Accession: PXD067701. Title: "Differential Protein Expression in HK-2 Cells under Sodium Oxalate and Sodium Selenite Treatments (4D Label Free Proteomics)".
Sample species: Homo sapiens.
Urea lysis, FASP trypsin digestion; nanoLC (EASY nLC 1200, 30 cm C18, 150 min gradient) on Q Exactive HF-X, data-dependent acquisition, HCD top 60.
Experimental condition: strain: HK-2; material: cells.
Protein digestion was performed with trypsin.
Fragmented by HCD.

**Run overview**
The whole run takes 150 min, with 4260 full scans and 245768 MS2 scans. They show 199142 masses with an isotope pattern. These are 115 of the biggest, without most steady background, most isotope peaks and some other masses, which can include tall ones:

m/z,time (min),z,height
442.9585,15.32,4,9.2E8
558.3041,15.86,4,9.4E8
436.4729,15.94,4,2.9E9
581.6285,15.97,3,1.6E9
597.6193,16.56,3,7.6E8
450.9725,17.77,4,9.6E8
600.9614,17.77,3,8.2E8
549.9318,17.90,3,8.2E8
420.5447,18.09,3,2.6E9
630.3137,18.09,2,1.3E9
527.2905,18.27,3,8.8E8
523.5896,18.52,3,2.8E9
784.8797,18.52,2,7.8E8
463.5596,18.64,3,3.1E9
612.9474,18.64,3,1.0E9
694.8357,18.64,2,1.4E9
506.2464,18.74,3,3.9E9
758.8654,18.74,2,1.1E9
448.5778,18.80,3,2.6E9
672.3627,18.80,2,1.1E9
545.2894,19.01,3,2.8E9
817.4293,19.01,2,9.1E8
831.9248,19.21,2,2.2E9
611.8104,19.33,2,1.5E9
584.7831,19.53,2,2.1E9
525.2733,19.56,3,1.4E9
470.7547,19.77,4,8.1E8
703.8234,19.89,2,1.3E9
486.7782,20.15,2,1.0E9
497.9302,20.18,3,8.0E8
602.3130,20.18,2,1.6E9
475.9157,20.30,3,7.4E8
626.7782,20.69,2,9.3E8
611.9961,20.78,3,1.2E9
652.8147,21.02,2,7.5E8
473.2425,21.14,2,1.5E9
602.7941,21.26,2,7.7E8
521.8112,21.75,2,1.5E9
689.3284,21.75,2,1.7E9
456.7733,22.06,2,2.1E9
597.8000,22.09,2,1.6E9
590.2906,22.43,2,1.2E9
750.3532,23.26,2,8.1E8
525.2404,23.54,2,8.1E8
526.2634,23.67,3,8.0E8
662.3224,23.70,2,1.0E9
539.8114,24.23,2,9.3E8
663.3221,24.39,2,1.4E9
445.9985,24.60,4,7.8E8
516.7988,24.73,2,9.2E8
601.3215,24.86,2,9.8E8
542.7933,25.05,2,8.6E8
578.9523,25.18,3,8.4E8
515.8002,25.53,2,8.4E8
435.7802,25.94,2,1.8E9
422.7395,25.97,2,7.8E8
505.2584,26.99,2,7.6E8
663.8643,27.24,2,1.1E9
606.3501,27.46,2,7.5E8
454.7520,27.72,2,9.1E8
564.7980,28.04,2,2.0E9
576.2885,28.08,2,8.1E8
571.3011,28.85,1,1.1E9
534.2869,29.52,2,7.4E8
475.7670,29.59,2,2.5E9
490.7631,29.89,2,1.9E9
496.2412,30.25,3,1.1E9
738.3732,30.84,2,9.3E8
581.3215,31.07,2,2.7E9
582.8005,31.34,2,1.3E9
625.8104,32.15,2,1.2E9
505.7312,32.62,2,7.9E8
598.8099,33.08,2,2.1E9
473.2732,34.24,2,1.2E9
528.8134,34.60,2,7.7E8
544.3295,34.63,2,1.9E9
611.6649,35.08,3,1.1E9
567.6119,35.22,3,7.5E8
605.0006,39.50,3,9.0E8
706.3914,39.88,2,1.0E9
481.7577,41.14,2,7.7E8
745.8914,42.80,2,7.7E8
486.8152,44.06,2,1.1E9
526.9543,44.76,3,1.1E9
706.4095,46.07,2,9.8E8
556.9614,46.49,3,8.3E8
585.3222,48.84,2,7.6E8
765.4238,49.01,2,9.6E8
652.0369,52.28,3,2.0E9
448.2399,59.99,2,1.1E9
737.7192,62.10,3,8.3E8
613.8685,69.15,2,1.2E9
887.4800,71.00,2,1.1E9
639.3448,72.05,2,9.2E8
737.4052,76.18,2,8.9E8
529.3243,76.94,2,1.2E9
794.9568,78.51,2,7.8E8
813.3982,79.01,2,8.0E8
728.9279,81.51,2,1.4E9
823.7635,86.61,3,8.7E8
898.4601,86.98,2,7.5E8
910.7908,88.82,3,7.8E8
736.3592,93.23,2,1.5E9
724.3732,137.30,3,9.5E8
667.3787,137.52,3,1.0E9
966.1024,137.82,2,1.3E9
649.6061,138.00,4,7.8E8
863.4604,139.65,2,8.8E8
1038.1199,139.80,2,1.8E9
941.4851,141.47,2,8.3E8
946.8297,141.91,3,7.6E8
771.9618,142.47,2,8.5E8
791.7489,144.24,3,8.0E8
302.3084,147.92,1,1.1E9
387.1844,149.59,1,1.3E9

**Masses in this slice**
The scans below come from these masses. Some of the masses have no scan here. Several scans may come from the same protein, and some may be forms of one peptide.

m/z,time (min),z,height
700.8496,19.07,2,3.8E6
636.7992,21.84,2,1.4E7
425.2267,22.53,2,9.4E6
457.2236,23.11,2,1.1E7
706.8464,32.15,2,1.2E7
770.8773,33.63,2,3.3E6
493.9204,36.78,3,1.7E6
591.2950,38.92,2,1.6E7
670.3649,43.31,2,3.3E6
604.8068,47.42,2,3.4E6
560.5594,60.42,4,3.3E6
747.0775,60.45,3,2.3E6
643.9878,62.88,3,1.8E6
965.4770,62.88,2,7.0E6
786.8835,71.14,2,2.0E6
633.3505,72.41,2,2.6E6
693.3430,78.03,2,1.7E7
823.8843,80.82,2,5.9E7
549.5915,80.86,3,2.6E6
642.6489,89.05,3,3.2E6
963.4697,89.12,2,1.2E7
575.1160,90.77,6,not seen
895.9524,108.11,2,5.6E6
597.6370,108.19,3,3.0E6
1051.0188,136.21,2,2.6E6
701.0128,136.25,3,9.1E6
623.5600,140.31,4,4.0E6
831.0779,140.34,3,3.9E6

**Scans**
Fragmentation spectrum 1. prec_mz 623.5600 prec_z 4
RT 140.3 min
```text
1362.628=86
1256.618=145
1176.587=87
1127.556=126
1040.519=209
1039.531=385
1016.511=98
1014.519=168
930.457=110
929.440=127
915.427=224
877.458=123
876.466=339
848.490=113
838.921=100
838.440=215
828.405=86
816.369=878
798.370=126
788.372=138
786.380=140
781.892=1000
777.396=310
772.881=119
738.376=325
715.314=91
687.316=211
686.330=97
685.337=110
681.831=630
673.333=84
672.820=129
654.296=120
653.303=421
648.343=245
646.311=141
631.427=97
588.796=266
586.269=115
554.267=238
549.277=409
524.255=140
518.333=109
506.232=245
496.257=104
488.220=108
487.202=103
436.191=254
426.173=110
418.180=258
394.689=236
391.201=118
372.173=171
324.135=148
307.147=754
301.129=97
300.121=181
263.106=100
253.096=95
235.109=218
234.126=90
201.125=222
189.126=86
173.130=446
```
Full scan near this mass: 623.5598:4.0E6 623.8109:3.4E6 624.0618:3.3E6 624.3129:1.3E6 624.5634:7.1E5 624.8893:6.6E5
Peak identities:
173.130  internal-LS-CO
201.125  internal-LS
235.109  a2
253.096  internal-DH
263.106  b2
307.147  y2
324.135  internal-ADH
391.201  b3
418.180  y3-H2O
426.173  internal-DFY
436.191  y3
487.202  internal-ADHY
488.220  b4-H2O
506.232  b4
549.277  y4
554.267  internal-KDFY
588.796  y9^2
646.311  y10^2
648.343  y5
653.303  b5
672.820  y11-H2O^2
681.831  y11^2
738.376  y12^2
772.881  y13-H2O^2
777.396  y6
781.892  y13^2
788.372  a6
798.370  b6-H2O
816.369  b6
838.440  y14^2
876.466  y7
929.440  b7
1039.531  y8
1176.587  y9
Sequence: DFKDFYLSIADHYVEVLEC(cam)K (confident)
Protein: Cartilage-associated protein (CRTAP, O75718)

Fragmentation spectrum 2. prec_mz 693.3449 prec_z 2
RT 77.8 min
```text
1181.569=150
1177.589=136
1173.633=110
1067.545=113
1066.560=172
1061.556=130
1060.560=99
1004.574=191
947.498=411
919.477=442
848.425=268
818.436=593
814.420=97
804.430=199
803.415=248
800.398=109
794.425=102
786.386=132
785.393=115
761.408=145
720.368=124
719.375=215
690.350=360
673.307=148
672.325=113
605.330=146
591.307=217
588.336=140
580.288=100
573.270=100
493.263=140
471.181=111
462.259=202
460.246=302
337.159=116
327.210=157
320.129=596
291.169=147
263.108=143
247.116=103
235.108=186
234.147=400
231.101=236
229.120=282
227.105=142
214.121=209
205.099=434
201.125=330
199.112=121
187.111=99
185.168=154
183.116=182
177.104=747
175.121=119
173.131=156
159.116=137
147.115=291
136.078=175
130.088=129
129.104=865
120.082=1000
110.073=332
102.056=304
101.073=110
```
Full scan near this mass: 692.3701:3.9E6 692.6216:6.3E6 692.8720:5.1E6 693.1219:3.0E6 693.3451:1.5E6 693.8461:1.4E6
Peak identities:
102.056  imm(E)
120.082  imm(F)
129.104  y1-H2O
130.088  y1-NH3
147.115  y1
177.104  a2
205.099  b2
234.147  y2
320.129  b3
460.246  y9^2
462.259  y4
591.307  y5
761.408  y7
818.436  y8
919.477  y9
1066.560  y10
1181.569  y11
Sequence: GFDFTGAVEDISK (confident)
Protein: Aspartate aminotransferase, mitochondrial (GOT2, P00505)

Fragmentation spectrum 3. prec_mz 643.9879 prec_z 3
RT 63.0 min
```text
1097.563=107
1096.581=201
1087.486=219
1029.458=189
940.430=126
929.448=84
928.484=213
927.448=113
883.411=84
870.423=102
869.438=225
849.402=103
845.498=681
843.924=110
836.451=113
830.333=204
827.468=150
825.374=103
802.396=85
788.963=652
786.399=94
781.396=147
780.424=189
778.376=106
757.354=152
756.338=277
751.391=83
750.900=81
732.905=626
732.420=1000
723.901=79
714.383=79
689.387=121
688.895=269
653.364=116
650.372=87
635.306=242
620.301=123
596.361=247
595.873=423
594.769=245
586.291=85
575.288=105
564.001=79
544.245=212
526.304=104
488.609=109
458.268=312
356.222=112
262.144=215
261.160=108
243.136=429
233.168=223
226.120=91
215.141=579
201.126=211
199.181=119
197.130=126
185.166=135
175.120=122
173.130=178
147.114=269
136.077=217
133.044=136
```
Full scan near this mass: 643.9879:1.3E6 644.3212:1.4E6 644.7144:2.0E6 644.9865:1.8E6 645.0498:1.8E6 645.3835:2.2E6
Peak identities:
133.044  imm(C(cam))
136.077  imm(Y)
147.114  y1
201.126  y2-NH3
233.168  a2
261.160  b2
575.288  b5
756.338  y6
802.396  b7
869.438  y7
883.411  y15-NH3^2
1029.458  y8
Sequence: FIEQGINVC(cam)LC(cam)QSYAK (likely)
Protein: Aspartate aminotransferase, mitochondrial (GOT2, P00505), if the peptide is right

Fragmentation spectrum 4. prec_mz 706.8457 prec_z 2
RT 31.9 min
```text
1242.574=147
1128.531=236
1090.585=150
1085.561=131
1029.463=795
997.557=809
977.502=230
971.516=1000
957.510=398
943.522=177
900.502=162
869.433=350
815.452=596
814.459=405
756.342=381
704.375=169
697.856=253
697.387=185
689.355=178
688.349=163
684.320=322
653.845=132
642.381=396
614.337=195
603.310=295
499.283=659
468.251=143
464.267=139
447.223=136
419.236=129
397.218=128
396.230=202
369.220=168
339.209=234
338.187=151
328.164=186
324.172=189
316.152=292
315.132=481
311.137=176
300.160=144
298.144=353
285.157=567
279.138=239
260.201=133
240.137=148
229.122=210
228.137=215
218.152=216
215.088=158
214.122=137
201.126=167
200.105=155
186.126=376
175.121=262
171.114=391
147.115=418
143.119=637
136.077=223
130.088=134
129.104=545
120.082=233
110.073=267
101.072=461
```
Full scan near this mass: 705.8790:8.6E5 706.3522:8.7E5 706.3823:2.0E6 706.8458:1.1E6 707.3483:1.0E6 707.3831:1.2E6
Peak identities:
101.072  imm(Q)
129.104  y1-H2O
130.088  y1-NH3
136.077  imm(Y)
143.119  a2
147.115  y1
171.114  b2
201.126  y2-NH3
218.152  y2
285.157  b3
468.251  y4
756.342  y6
869.433  y7
1029.463  y8
1128.531  y9
1242.574  y10
Sequence: GINVC(cam)LC(cam)QSYAK (confident)
Protein: Aspartate aminotransferase, mitochondrial (GOT2, P00505)

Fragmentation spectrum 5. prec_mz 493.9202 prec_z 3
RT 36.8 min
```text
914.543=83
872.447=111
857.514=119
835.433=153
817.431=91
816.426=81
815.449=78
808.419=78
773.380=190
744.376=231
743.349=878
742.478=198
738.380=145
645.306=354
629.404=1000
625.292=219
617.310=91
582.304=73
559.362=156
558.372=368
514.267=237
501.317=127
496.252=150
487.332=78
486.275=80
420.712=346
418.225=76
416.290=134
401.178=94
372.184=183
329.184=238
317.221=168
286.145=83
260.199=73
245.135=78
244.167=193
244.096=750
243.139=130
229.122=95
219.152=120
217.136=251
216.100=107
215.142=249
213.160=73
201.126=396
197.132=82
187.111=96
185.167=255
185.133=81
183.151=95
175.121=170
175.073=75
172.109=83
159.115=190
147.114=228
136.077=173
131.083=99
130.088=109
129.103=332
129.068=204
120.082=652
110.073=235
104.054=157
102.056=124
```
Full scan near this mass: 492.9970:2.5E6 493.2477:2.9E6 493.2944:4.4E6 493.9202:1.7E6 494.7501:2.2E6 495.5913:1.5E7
Peak identities:
102.056  imm(E)
104.054  imm(M)
136.077  imm(Y)
175.121  y1
401.178  b3
418.225  y7^2
496.252  y4
514.267  b4
617.310  a5
625.292  y5
645.306  b5
738.380  y6
817.431  y7-H2O
835.433  y7
Sequence: RDELMPLESAYR (confident)
Protein: Cartilage-associated protein (CRTAP, O75718)

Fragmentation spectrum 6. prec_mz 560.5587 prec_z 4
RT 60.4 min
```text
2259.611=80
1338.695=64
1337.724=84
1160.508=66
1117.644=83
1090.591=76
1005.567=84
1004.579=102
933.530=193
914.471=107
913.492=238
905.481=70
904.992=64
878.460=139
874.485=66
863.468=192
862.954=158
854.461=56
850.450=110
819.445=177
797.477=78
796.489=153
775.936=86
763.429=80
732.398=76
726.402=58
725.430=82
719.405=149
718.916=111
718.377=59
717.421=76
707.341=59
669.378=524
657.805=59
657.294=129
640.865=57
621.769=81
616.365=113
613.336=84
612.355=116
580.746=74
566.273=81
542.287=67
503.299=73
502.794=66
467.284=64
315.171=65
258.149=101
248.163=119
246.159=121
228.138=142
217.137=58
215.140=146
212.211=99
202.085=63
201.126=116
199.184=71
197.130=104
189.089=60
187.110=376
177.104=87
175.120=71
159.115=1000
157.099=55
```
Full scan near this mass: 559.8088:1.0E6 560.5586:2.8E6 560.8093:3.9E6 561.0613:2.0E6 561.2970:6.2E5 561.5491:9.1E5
Peak identities:
157.099  internal-GV
159.115  a2
187.110  b2
189.089  internal-TS
201.126  internal-VT
202.085  internal-SN
228.138  internal-QV
248.163  y2
258.149  b3
315.171  b4
502.794  y9^2
503.299  y9^2 M+1
612.355  y5
640.865  y11^2
669.378  y12^2
718.916  y13^2
725.430  y6
775.936  y14^2
796.489  y7
819.445  y15^2
854.461  y16-NH3^2
862.954  y16^2
904.992  y17-NH3^2
913.492  y17^2
933.530  y8
1004.579  y9
1117.644  y10
1337.724  y12
Sequence: SVAGVTSSNVGYLAHAIHQVTK (confident)
Protein: Aspartate aminotransferase, mitochondrial (GOT2, P00505)

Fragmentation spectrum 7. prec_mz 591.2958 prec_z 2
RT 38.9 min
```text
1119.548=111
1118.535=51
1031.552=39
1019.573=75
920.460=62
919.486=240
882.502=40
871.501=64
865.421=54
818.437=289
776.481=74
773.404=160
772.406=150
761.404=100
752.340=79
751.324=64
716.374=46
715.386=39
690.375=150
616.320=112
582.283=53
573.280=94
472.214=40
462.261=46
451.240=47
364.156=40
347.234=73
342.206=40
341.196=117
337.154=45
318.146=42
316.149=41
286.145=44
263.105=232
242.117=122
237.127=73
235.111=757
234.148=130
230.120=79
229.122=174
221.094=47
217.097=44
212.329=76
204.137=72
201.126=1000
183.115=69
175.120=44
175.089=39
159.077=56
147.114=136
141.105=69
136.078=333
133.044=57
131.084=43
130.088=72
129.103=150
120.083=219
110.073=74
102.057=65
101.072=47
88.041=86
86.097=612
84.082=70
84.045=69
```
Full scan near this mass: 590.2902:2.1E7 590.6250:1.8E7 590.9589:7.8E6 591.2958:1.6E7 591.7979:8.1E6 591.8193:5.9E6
Relative to scan 2, the neutral mass is about 204.10 Da lighter. Shared peaks include scan 2's y1, y2, y4, y8 and y9.
Peak identities:
84.045  imm(E-H2O)
84.082  imm(K-NH3)
86.097  imm(L/I)
88.041  a1
102.057  imm(E)
120.083  imm(F)
129.103  y1-H2O
130.088  y1-NH3
131.084  internal-TG-CO
147.114  y1
159.077  internal-TG
183.115  internal-IS-H2O
201.126  internal-IS
229.122  internal-VE
234.148  y2
235.111  a2
263.105  b2
347.234  y3
364.156  b3
451.240  y9-H2O^2
462.261  y4
573.280  b6-H2O
690.375  y6
818.437  y8
919.486  y9
Sequence: DFTGAVEDISK (confident)
Protein: Aspartate aminotransferase, mitochondrial (GOT2, P00505)

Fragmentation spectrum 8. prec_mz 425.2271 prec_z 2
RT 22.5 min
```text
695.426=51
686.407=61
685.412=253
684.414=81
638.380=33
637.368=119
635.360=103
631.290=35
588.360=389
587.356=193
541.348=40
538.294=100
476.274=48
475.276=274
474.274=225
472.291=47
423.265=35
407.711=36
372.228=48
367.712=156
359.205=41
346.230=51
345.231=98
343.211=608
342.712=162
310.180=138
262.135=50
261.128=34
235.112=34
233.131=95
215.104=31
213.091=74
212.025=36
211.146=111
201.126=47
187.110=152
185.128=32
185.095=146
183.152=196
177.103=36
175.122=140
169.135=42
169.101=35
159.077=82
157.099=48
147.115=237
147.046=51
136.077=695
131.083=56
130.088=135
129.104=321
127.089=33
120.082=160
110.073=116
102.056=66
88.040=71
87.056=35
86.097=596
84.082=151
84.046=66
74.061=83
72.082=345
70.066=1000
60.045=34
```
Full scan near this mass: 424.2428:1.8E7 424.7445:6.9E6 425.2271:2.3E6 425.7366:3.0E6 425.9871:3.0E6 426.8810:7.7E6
Peak identities:
70.066  imm(P)
72.082  imm(V)
84.082  imm(K-NH3)
86.097  imm(L/I)
88.040  a1
129.104  y1-H2O
130.088  y1-NH3
136.077  imm(Y)
147.115  y1
185.095  a2
187.110  internal-VD-CO
213.091  b2
215.104  internal-VD
310.180  y2
367.712  y6^2
423.265  y3
538.294  y4
637.368  y5
Sequence: DPVDIYK (probable)
Protein: Ras GTPase-activating-like protein IQGAP1 (IQGAP1, P46940)

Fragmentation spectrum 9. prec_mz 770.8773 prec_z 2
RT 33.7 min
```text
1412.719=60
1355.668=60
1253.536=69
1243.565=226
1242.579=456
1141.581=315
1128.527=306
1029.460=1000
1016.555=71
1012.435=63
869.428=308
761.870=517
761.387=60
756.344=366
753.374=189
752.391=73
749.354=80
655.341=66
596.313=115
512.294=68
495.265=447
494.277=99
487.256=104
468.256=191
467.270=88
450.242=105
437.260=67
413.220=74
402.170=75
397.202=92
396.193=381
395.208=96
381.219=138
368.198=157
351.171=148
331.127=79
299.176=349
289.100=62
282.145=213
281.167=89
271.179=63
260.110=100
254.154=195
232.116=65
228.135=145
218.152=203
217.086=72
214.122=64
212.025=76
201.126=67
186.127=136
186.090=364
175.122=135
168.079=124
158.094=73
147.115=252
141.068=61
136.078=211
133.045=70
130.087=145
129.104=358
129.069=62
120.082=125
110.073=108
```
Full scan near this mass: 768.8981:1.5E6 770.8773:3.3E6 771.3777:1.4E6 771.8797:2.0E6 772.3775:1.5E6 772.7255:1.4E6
Relative to scan 4, this peptide measures about 128.06 Da heavier. The peaks in common include scan 4's y1, y2, y4, y6, y7, y8, y9 and y10. Shifted by that mass: that scan's b2 to 299.176 (b3 here), b3 to 413.220 (b4 here).
Peak identities:
129.104  y1-H2O
130.087  y1-NH3
133.045  imm(C(cam))
136.078  imm(Y)
147.115  y1
158.094  a2
168.079  b2-H2O
186.090  b2
186.127  internal-NV-CO
201.126  y2-NH3
214.122  internal-NV
218.152  y2
232.116  internal-VC(cam)-CO
260.110  internal-VC(cam)
271.179  a3
281.167  b3-H2O
282.145  b3-NH3
289.100  internal-C(cam)Q
299.176  b3
381.219  y3
395.208  b4-H2O
396.193  b4-NH3
413.220  b4
450.242  y4-H2O
468.256  y4
494.277  b5-H2O
495.265  b5-NH3
512.294  b5
596.313  y5
756.344  y6
761.870  precursor-H2O^2
869.428  y7
1012.435  y8-NH3
1029.460  y8
1128.527  y9
1242.579  y10
1355.668  y11
Sequence: QGINVC(cam)LC(cam)QSYAK (confident)
Protein: Aspartate aminotransferase, mitochondrial (GOT2, P00505)

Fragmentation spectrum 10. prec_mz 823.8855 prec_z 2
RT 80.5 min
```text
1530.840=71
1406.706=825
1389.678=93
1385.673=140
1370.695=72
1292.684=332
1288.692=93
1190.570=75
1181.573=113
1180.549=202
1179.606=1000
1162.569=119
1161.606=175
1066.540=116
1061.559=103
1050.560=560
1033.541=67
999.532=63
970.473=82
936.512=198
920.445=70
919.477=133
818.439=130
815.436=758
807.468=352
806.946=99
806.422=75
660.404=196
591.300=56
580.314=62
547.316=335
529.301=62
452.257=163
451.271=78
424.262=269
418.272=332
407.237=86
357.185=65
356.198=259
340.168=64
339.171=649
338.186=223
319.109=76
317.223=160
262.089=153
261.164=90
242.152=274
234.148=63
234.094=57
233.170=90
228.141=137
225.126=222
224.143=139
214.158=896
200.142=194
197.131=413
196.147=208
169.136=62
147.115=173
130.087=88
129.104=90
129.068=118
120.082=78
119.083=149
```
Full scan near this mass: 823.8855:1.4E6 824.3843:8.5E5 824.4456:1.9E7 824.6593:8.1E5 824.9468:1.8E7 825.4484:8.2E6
Relative to scan 2, the neutral mass is about 261.08 Da heavier. The peaks in common include that scan's y1, y2, y5, y8, y9, y10 and y11.
Peak identities:
120.082  imm(F)
129.104  y1-H2O
130.087  y1-NH3
147.115  y1
234.094  a2
234.148  y2
262.089  b2
319.109  b3
591.300  y5
818.439  y8
919.477  y9
1066.540  y10
1181.573  y11
1385.673  y13
Sequence: TC(cam)GFDFTGAVEDISK (probable)
Protein: Aspartate aminotransferase, mitochondrial (GOT2, P00505)

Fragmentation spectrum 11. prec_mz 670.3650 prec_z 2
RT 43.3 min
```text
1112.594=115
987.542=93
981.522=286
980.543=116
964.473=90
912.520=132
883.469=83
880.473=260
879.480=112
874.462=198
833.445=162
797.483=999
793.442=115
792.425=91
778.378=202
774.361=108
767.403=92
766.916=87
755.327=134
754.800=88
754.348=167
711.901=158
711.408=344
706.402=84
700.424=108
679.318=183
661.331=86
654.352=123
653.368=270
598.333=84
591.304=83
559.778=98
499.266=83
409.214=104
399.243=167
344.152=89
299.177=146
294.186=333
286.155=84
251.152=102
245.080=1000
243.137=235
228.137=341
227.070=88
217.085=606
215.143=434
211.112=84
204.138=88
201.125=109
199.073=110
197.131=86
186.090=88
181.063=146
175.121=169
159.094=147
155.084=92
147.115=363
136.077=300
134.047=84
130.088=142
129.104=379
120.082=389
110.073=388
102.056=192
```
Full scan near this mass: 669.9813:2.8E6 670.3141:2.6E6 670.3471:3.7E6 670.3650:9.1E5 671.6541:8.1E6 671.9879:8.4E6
Peak identities:
102.056  imm(E)
175.121  y1
211.112  b2-NH3
228.137  b2
299.177  b3
399.243  y7^2
700.424  y6
797.483  y7
912.520  y8
1112.594  y10
Sequence: INAEDPPMVVVR (likely)
Protein: Ras GTPase-activating-like protein IQGAP1 (IQGAP1, P46940), if the peptide is right

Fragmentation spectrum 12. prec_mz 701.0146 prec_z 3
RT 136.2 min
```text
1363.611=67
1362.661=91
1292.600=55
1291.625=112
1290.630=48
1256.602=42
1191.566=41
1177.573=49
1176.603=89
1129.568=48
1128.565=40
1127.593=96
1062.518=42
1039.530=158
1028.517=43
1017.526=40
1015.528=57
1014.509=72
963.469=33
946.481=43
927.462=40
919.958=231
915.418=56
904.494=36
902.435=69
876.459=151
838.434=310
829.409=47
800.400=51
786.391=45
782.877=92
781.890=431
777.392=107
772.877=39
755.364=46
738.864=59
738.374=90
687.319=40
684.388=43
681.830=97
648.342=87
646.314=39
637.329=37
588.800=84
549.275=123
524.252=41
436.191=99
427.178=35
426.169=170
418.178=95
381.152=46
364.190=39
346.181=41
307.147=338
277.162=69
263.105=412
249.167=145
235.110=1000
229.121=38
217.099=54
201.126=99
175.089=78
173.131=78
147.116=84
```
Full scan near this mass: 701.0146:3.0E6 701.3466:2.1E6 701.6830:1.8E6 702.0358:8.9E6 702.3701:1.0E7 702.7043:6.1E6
Compared with scan 1, the neutral mass is about 390.19 Da lighter. Shared peaks include scan 1's y8, y9, y9^2, y10^2, y11^2, y12^2, y13^2 and y14^2. Shifted by that mass: scan 1's b6 to 426.169 (b3 here).
Peak identities:
147.116  y1
173.131  internal-LS-CO
201.126  internal-LS
229.121  internal-VE
235.110  a2
263.105  b2
307.147  y2
346.181  internal-YLS-H2O
364.190  internal-YLS
418.178  y3-H2O
426.169  b3
436.191  y3
549.275  y4
588.800  y9^2
646.314  y10^2
648.342  y5
681.830  y11^2
738.374  y12^2
772.877  y13-H2O^2
777.392  y6
781.890  y13^2
838.434  y14^2
876.459  y7
919.958  y15^2
1039.530  y8
1062.518  b9
1176.603  y9
1291.625  y10
1362.661  y11
Sequence: DFYLSIADHYVEVLEC(cam)K (confident)
Protein: Cartilage-associated protein (CRTAP, O75718)

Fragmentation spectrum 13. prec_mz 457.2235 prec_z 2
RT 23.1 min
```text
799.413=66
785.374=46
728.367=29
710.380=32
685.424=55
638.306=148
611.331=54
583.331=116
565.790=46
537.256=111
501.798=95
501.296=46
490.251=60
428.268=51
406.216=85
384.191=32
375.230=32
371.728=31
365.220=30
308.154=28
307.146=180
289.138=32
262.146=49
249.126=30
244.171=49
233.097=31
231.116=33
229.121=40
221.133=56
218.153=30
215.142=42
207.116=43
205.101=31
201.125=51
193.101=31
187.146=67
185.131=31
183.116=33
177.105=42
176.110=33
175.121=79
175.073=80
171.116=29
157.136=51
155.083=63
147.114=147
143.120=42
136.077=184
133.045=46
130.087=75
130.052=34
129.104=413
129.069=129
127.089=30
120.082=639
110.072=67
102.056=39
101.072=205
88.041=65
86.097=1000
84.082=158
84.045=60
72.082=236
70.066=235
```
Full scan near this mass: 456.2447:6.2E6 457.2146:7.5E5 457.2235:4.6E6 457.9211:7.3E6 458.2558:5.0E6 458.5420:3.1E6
Peak identities:
72.082  imm(V)
84.082  imm(K-NH3)
101.072  a2
120.082  imm(F)
129.069  b2
129.104  y1-H2O
130.087  y1-NH3
133.045  imm(C(cam))
147.114  y1
289.138  y2-H2O
307.146  y2
406.216  y3
537.256  y4
638.306  y5
785.374  y6
Sequence: GAFTMVC(cam)K (confident)
Protein: Aspartate aminotransferase, mitochondrial (GOT2, P00505)

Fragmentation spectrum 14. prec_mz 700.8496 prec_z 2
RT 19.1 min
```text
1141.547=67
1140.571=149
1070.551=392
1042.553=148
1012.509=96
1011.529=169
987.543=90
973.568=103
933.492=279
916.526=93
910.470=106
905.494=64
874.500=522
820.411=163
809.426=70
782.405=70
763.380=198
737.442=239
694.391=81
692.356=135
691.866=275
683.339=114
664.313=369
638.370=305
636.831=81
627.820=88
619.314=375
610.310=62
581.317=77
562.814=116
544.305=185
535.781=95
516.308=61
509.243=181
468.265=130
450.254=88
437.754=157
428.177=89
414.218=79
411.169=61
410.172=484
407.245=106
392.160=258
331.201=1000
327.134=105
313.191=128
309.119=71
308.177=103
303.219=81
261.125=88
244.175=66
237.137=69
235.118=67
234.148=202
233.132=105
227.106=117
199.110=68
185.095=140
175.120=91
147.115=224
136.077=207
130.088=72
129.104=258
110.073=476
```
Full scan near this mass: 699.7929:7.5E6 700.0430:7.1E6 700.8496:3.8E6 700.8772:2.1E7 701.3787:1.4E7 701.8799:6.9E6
Peak identities:
129.104  y1-H2O
130.088  y1-NH3
136.077  imm(Y)
147.115  y1
233.132  a2
261.125  b2
303.219  y2
581.317  y4
610.310  y10-H2O^2
619.314  y10^2
694.391  y5
809.426  y6
910.470  y7
1011.529  y8
1140.571  y9
Sequence: YPETTDIYDRK (confident)
Protein: Ras GTPase-activating-like protein IQGAP1 (IQGAP1, P46940)

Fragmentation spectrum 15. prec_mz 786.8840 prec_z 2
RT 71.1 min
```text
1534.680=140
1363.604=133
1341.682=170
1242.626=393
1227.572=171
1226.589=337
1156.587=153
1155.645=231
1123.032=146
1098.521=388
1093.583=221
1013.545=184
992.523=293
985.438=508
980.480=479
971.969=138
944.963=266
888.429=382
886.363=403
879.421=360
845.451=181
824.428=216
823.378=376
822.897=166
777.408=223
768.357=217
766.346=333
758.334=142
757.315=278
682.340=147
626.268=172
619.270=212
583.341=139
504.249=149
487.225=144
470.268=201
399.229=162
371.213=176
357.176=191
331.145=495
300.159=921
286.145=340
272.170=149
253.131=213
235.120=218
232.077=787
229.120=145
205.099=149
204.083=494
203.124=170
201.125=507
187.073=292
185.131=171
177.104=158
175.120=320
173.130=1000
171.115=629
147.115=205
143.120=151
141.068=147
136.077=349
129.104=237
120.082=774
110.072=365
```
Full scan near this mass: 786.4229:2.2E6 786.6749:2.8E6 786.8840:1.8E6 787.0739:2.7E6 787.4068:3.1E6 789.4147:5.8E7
Peak identities:
120.082  imm(F)
129.104  y1-H2O
136.077  imm(Y)
147.115  y1
204.083  a2
232.077  b2
331.145  b3
487.225  y4-NH3
504.249  y4
619.270  y5
766.346  y6
879.421  y7
992.523  y8
1242.626  y10
1341.682  y11
Sequence: C(cam)AVSYLLFDQNDK (confident)
Protein: Cartilage-associated protein (CRTAP, O75718)

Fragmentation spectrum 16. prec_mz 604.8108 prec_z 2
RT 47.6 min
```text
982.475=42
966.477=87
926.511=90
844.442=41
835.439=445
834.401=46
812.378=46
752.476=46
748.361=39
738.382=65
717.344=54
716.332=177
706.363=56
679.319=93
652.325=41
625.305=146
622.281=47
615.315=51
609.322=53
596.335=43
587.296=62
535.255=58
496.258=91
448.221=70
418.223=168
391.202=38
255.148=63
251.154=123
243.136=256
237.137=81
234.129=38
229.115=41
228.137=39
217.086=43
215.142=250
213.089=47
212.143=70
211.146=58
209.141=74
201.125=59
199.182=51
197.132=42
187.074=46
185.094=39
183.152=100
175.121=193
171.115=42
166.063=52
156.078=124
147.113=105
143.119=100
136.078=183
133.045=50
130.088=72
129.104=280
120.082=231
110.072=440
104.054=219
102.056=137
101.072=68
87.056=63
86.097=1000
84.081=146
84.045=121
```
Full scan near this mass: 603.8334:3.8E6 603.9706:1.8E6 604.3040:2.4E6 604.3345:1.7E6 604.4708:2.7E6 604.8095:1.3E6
Compared with scan 5, the neutral mass is about 271.13 Da lighter. Recurring here: scan 5's y1, y4, y5, y6, y7 and y7^2. Moved by the same mass: scan 5's b4 to 243.136 (b2 here).
Peak identities:
84.045  imm(E-H2O)
86.097  imm(L/I)
102.056  a1
104.054  imm(M)
136.078  imm(Y)
175.121  y1
183.152  internal-PL-CO
211.146  internal-PL
215.142  a2
217.086  internal-ES
243.136  b2
418.223  y7^2
496.258  y4
625.305  y5
738.382  y6
835.439  y7
966.477  y8
Sequence: ELMPLESAYR (confident)
Protein: Cartilage-associated protein (CRTAP, O75718)

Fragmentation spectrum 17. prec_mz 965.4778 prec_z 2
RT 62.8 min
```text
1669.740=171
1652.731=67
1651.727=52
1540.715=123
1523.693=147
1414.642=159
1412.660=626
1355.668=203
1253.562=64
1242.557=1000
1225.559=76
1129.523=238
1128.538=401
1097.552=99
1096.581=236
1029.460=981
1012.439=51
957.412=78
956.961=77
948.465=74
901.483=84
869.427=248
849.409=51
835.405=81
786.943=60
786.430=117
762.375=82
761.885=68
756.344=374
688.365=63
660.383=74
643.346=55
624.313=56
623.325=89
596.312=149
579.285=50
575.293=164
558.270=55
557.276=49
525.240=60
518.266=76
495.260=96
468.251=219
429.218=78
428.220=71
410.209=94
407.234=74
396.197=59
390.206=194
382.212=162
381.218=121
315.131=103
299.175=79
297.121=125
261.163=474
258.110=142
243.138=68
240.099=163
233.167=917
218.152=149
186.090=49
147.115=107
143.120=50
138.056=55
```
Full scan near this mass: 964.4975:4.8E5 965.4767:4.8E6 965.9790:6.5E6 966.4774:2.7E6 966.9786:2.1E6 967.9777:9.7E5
Relative to scan 9, this peptide measures about 389.20 Da heavier. Recurring here: that scan's y4, y5, y6, y7, y8, y9, y10 and y11. Shifted by that mass: scan 9's b2 to 575.293 (b5 here), b3 to 688.365 (b6 here), b5 to 901.483 (b8 here).
Peak identities:
147.115  y1
186.090  internal-QG
218.152  y2
233.167  a2
240.099  internal-EQ-H2O
243.138  internal-IE
258.110  internal-EQ
261.163  b2
297.121  internal-EQG-H2O
299.175  internal-QGI
315.131  internal-EQG
381.218  y3
390.206  b3
428.220  internal-IEQG
468.251  y4
518.266  b4
557.276  b5-H2O
558.270  b5-NH3
575.293  b5
579.285  y5-NH3
596.312  y5
660.383  a6
688.365  b6
756.344  y6
762.375  y13-NH3^2
835.405  y14^2
869.427  y7
901.483  b8
956.961  precursor-NH3^2
1012.439  y8-NH3
1029.460  y8
1128.538  y9
1225.559  y10-NH3
1242.557  y10
1355.668  y11
1412.660  y12
1523.693  y13-NH3
1540.715  y13
1652.731  y14-NH3
Sequence: FIEQGINVC(cam)LC(cam)QSYAK (confident)
Protein: Aspartate aminotransferase, mitochondrial (GOT2, P00505)

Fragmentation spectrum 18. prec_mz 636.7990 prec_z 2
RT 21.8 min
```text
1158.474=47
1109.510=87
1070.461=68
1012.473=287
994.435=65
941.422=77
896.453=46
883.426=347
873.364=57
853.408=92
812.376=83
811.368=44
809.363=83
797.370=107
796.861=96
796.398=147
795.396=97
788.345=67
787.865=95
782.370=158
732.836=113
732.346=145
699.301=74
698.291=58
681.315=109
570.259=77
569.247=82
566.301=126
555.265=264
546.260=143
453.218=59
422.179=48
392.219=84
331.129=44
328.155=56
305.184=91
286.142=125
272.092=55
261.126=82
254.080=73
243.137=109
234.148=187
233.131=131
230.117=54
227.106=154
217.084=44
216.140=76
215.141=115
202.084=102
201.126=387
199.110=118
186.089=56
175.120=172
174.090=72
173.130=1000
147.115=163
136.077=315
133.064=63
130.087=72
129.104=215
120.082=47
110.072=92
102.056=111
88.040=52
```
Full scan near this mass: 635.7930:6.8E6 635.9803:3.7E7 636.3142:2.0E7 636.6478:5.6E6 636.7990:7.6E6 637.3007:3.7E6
Relative to scan 14, this peptide measures about 128.10 Da lighter. The peaks in common include scan 14's b2. Shifted by that mass: that scan's y2 to 175.120 (y1 here), y4 to 453.218 (y3 here), y5 to 566.301 (y4 here), y6 to 681.315 (y5 here), y7 to 782.370 (y6 here).
Peak identities:
88.040  imm(D)
102.056  imm(E)
136.077  imm(Y)
175.120  y1
233.131  a2
261.126  b2
328.155  internal-PET
453.218  y3
546.260  y9-H2O^2
555.265  y9^2
566.301  y4
681.315  y5
782.370  y6
883.426  y7
994.435  y8-H2O
1012.473  y8
1109.510  y9
Sequence: YPETTDIYDR (confident)
Protein: Ras GTPase-activating-like protein IQGAP1 (IQGAP1, P46940)

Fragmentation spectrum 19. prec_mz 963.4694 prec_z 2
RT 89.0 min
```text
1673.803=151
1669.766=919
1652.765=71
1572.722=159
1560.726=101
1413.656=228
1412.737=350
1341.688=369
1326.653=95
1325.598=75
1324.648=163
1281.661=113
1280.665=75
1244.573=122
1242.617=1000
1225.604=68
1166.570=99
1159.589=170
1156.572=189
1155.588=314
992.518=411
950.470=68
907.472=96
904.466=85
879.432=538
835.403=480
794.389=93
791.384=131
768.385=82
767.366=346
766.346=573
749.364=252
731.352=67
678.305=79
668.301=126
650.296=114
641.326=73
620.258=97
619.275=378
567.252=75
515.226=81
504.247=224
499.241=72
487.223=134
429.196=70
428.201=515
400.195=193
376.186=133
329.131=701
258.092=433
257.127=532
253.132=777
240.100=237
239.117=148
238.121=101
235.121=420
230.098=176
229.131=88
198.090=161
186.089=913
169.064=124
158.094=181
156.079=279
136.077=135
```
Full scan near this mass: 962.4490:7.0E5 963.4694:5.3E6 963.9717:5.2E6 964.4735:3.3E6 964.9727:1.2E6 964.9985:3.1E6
Against scan 15, this peptide measures about 353.17 Da heavier. Shared peaks include that scan's y4, y5, y6, y7, y8, y10 and y11.
Peak identities:
136.077  imm(Y)
158.094  a2
169.064  b2-NH3
186.089  b2
229.131  a3
230.098  internal-PC(cam)-CO
239.117  b3-H2O
240.100  b3-NH3
257.127  b3
258.092  internal-PC(cam)
329.131  internal-APC(cam)
376.186  y3
428.201  internal-PC(cam)AV
487.223  y4-NH3
504.247  y4
619.275  y5
766.346  y6
835.403  y14^2
879.432  y7
992.518  y8
1155.588  y9
1242.617  y10
1324.648  y11-NH3
1341.688  y11
1412.737  y12
1652.765  y14-NH3
Sequence: NAAPC(cam)AVSYLLFDQNDK (confident)
Protein: Cartilage-associated protein (CRTAP, O75718)

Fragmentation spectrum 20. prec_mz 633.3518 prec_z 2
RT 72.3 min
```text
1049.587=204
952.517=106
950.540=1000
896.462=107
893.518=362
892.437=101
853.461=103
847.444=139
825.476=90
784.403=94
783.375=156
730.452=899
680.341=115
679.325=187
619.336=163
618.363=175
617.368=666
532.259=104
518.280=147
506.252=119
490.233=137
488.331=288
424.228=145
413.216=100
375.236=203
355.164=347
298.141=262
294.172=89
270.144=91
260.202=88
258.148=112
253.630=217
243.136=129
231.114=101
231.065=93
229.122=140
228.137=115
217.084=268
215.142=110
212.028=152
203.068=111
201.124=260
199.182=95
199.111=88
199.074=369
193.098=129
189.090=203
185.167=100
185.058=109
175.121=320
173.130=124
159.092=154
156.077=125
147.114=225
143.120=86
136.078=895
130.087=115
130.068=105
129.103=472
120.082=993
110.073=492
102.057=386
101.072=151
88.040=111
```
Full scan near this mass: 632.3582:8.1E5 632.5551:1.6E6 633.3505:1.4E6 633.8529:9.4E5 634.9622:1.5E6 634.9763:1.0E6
Peak identities:
102.057  a1
136.078  imm(Y)
173.130  internal-IS-CO
175.121  y1
189.090  a2
199.074  b2-H2O
201.124  internal-IS
215.142  internal-LE-CO
217.084  b2
243.136  internal-LE
298.141  b3-H2O
355.164  b4-H2O
375.236  y3
617.368  y5
730.452  y6
893.518  y7
950.540  y8
Sequence: ESVGYLEISLR (confident)
Protein: Cartilage-associated protein (CRTAP, O75718)

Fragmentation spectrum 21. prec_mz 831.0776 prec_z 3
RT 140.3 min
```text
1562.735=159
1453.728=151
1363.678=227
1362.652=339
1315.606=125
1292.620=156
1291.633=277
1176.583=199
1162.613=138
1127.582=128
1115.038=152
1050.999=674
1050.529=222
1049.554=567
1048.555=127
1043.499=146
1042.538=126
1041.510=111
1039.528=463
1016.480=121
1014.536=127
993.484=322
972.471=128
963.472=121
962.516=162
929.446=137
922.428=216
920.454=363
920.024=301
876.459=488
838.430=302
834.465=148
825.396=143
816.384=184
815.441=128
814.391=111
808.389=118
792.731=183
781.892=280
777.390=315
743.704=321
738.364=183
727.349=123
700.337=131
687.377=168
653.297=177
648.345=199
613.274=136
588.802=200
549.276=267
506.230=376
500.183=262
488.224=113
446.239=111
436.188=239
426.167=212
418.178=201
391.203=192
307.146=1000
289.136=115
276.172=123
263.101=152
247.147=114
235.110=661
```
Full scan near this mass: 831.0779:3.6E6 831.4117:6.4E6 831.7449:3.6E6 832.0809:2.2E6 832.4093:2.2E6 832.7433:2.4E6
Same neutral mass as scan 1, in a different charge state and at about the same time. The peaks in common include that scan's y6, y7, y8, y9, y9^2, y12^2, y13^2 and y14^2.
Peak identities:
235.110  a2
263.101  b2
276.172  internal-FK
289.136  y2-H2O
307.146  y2
391.203  b3
418.178  y3-H2O
426.167  internal-DFY
436.188  y3
488.224  b4-H2O
506.230  b4
549.276  y4
588.802  y9^2
648.345  y5
653.297  b5
738.364  y12^2
743.704  y18^3
777.390  y6
781.892  y13^2
792.731  y19^3
808.389  b13^2
825.396  precursor-NH3^3
838.430  y14^2
876.459  y7
922.428  b15^2
929.446  b7
963.472  b16-NH3^2
993.484  y16^2
1016.480  b8
1039.528  y8
1050.999  y17^2
1115.038  y18^2
1176.583  y9
1291.633  y10
1315.606  b11
1362.652  y11
1562.735  y13
Sequence: DFKDFYLSIADHYVEVLEC(cam)K (confident)
Protein: Cartilage-associated protein (CRTAP, O75718)

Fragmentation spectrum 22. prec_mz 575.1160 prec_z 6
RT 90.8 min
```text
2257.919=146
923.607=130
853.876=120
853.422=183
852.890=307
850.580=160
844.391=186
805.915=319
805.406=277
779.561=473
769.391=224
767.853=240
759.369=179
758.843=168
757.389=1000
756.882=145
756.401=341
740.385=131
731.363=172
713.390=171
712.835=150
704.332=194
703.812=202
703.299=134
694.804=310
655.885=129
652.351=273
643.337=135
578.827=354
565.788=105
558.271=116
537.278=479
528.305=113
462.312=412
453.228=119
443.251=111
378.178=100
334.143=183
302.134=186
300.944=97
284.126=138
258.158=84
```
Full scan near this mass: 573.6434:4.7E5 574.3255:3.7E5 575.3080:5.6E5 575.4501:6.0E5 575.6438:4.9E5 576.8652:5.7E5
Peak identities:
443.251  y7^2
528.305  y9^2
578.827  y10^2
643.337  y11-H2O^2
652.351  y11^2
694.804  b12-H2O^2
703.812  b12^2
757.389  y6
758.843  b13-H2O^2
767.853  b13^2
805.915  y13^2
844.391  b15-NH3^2
852.890  b15^2
Sequence: EGSTHNWQHITDQIGMFC(cam)FTGLKPEQVER (probable)
Protein: Aspartate aminotransferase, mitochondrial (GOT2, P00505)

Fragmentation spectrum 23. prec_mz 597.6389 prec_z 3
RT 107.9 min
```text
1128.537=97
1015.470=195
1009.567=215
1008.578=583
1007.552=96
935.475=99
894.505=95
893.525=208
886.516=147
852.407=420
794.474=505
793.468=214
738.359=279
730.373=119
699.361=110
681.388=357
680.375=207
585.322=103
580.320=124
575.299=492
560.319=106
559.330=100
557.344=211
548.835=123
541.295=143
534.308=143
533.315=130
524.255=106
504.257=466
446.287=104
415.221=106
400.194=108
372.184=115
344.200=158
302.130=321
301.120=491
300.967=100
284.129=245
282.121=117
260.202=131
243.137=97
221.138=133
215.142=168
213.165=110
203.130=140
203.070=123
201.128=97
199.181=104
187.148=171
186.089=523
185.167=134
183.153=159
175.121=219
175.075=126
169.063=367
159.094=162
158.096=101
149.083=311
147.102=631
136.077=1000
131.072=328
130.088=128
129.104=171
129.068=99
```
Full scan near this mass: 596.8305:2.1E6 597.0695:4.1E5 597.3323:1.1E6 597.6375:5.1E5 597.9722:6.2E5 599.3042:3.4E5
Peak identities:
136.077  imm(Y)
158.096  y1-NH3
175.075  a2
175.121  y1
203.070  b2
284.129  b3-H2O
302.130  b3
400.194  y3-NH3
415.221  b4
504.257  y4
575.299  y5
738.359  y6
852.407  y7
1015.470  y8
1128.537  y9
Sequence: DSVIFTLYNYASNQR (confident)
Protein: Ras GTPase-activating-like protein IQGAP1 (IQGAP1, P46940)

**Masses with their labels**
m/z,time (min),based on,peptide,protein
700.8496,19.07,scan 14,YPETTDIYDRK,IQGAP1
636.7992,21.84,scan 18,YPETTDIYDR,IQGAP1
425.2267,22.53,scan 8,DPVDIYK,IQGAP1
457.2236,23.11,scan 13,GAFTMVC(cam)K,GOT2
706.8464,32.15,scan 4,GINVC(cam)LC(cam)QSYAK,GOT2
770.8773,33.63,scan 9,QGINVC(cam)LC(cam)QSYAK,GOT2
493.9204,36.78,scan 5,RDELMPLESAYR,CRTAP
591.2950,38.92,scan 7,DFTGAVEDISK,GOT2
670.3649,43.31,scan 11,INAEDPPMVVVR (uncertain),"IQGAP1, if the peptide is right"
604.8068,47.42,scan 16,ELMPLESAYR,CRTAP
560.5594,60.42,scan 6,SVAGVTSSNVGYLAHAIHQVTK,GOT2
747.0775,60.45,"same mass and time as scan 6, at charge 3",SVAGVTSSNVGYLAHAIHQVTK,GOT2
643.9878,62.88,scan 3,FIEQGINVC(cam)LC(cam)QSYAK (uncertain),"GOT2, if the peptide is right"
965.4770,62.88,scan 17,FIEQGINVC(cam)LC(cam)QSYAK,GOT2
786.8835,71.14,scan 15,C(cam)AVSYLLFDQNDK,CRTAP
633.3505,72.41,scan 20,ESVGYLEISLR,CRTAP
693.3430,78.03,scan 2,GFDFTGAVEDISK,GOT2
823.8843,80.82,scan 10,TC(cam)GFDFTGAVEDISK,GOT2
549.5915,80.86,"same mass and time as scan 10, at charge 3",TC(cam)GFDFTGAVEDISK,GOT2
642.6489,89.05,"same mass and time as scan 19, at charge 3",NAAPC(cam)AVSYLLFDQNDK,CRTAP
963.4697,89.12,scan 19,NAAPC(cam)AVSYLLFDQNDK,CRTAP
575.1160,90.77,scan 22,EGSTHNWQHITDQIGMFC(cam)FTGLKPEQVER,GOT2
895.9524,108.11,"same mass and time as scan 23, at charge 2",DSVIFTLYNYASNQR,IQGAP1
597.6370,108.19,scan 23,DSVIFTLYNYASNQR,IQGAP1
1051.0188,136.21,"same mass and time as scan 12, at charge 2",DFYLSIADHYVEVLEC(cam)K,CRTAP
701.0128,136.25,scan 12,DFYLSIADHYVEVLEC(cam)K,CRTAP
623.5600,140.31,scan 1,DFKDFYLSIADHYVEVLEC(cam)K,CRTAP
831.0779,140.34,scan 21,DFKDFYLSIADHYVEVLEC(cam)K,CRTAP

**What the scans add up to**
- Scans 1, 5, 12, 15, 16, 19, 20 and 21: 7 peptides of Cartilage-associated protein (CRTAP, O75718). These scans cover residues 38-49, 62-72, 255-274 and 313-329 of its 401 residues.
- Scans 2, 4, 6, 7, 9, 10, 13, 17 and 22: 9 peptides of Aspartate aminotransferase, mitochondrial (GOT2, P00505). These scans cover residues 186-200, 264-279, 289-296, 365-393 and 409-430 of its 430 residues. Scan 3 may belong here too.
- Scans 8, 14, 18 and 23: 4 peptides of Ras GTPase-activating-like protein IQGAP1 (IQGAP1, P46940). These scans cover residues 133-143, 1003-1017 and 1090-1096 of its 1657 residues. Scan 11 may belong here too.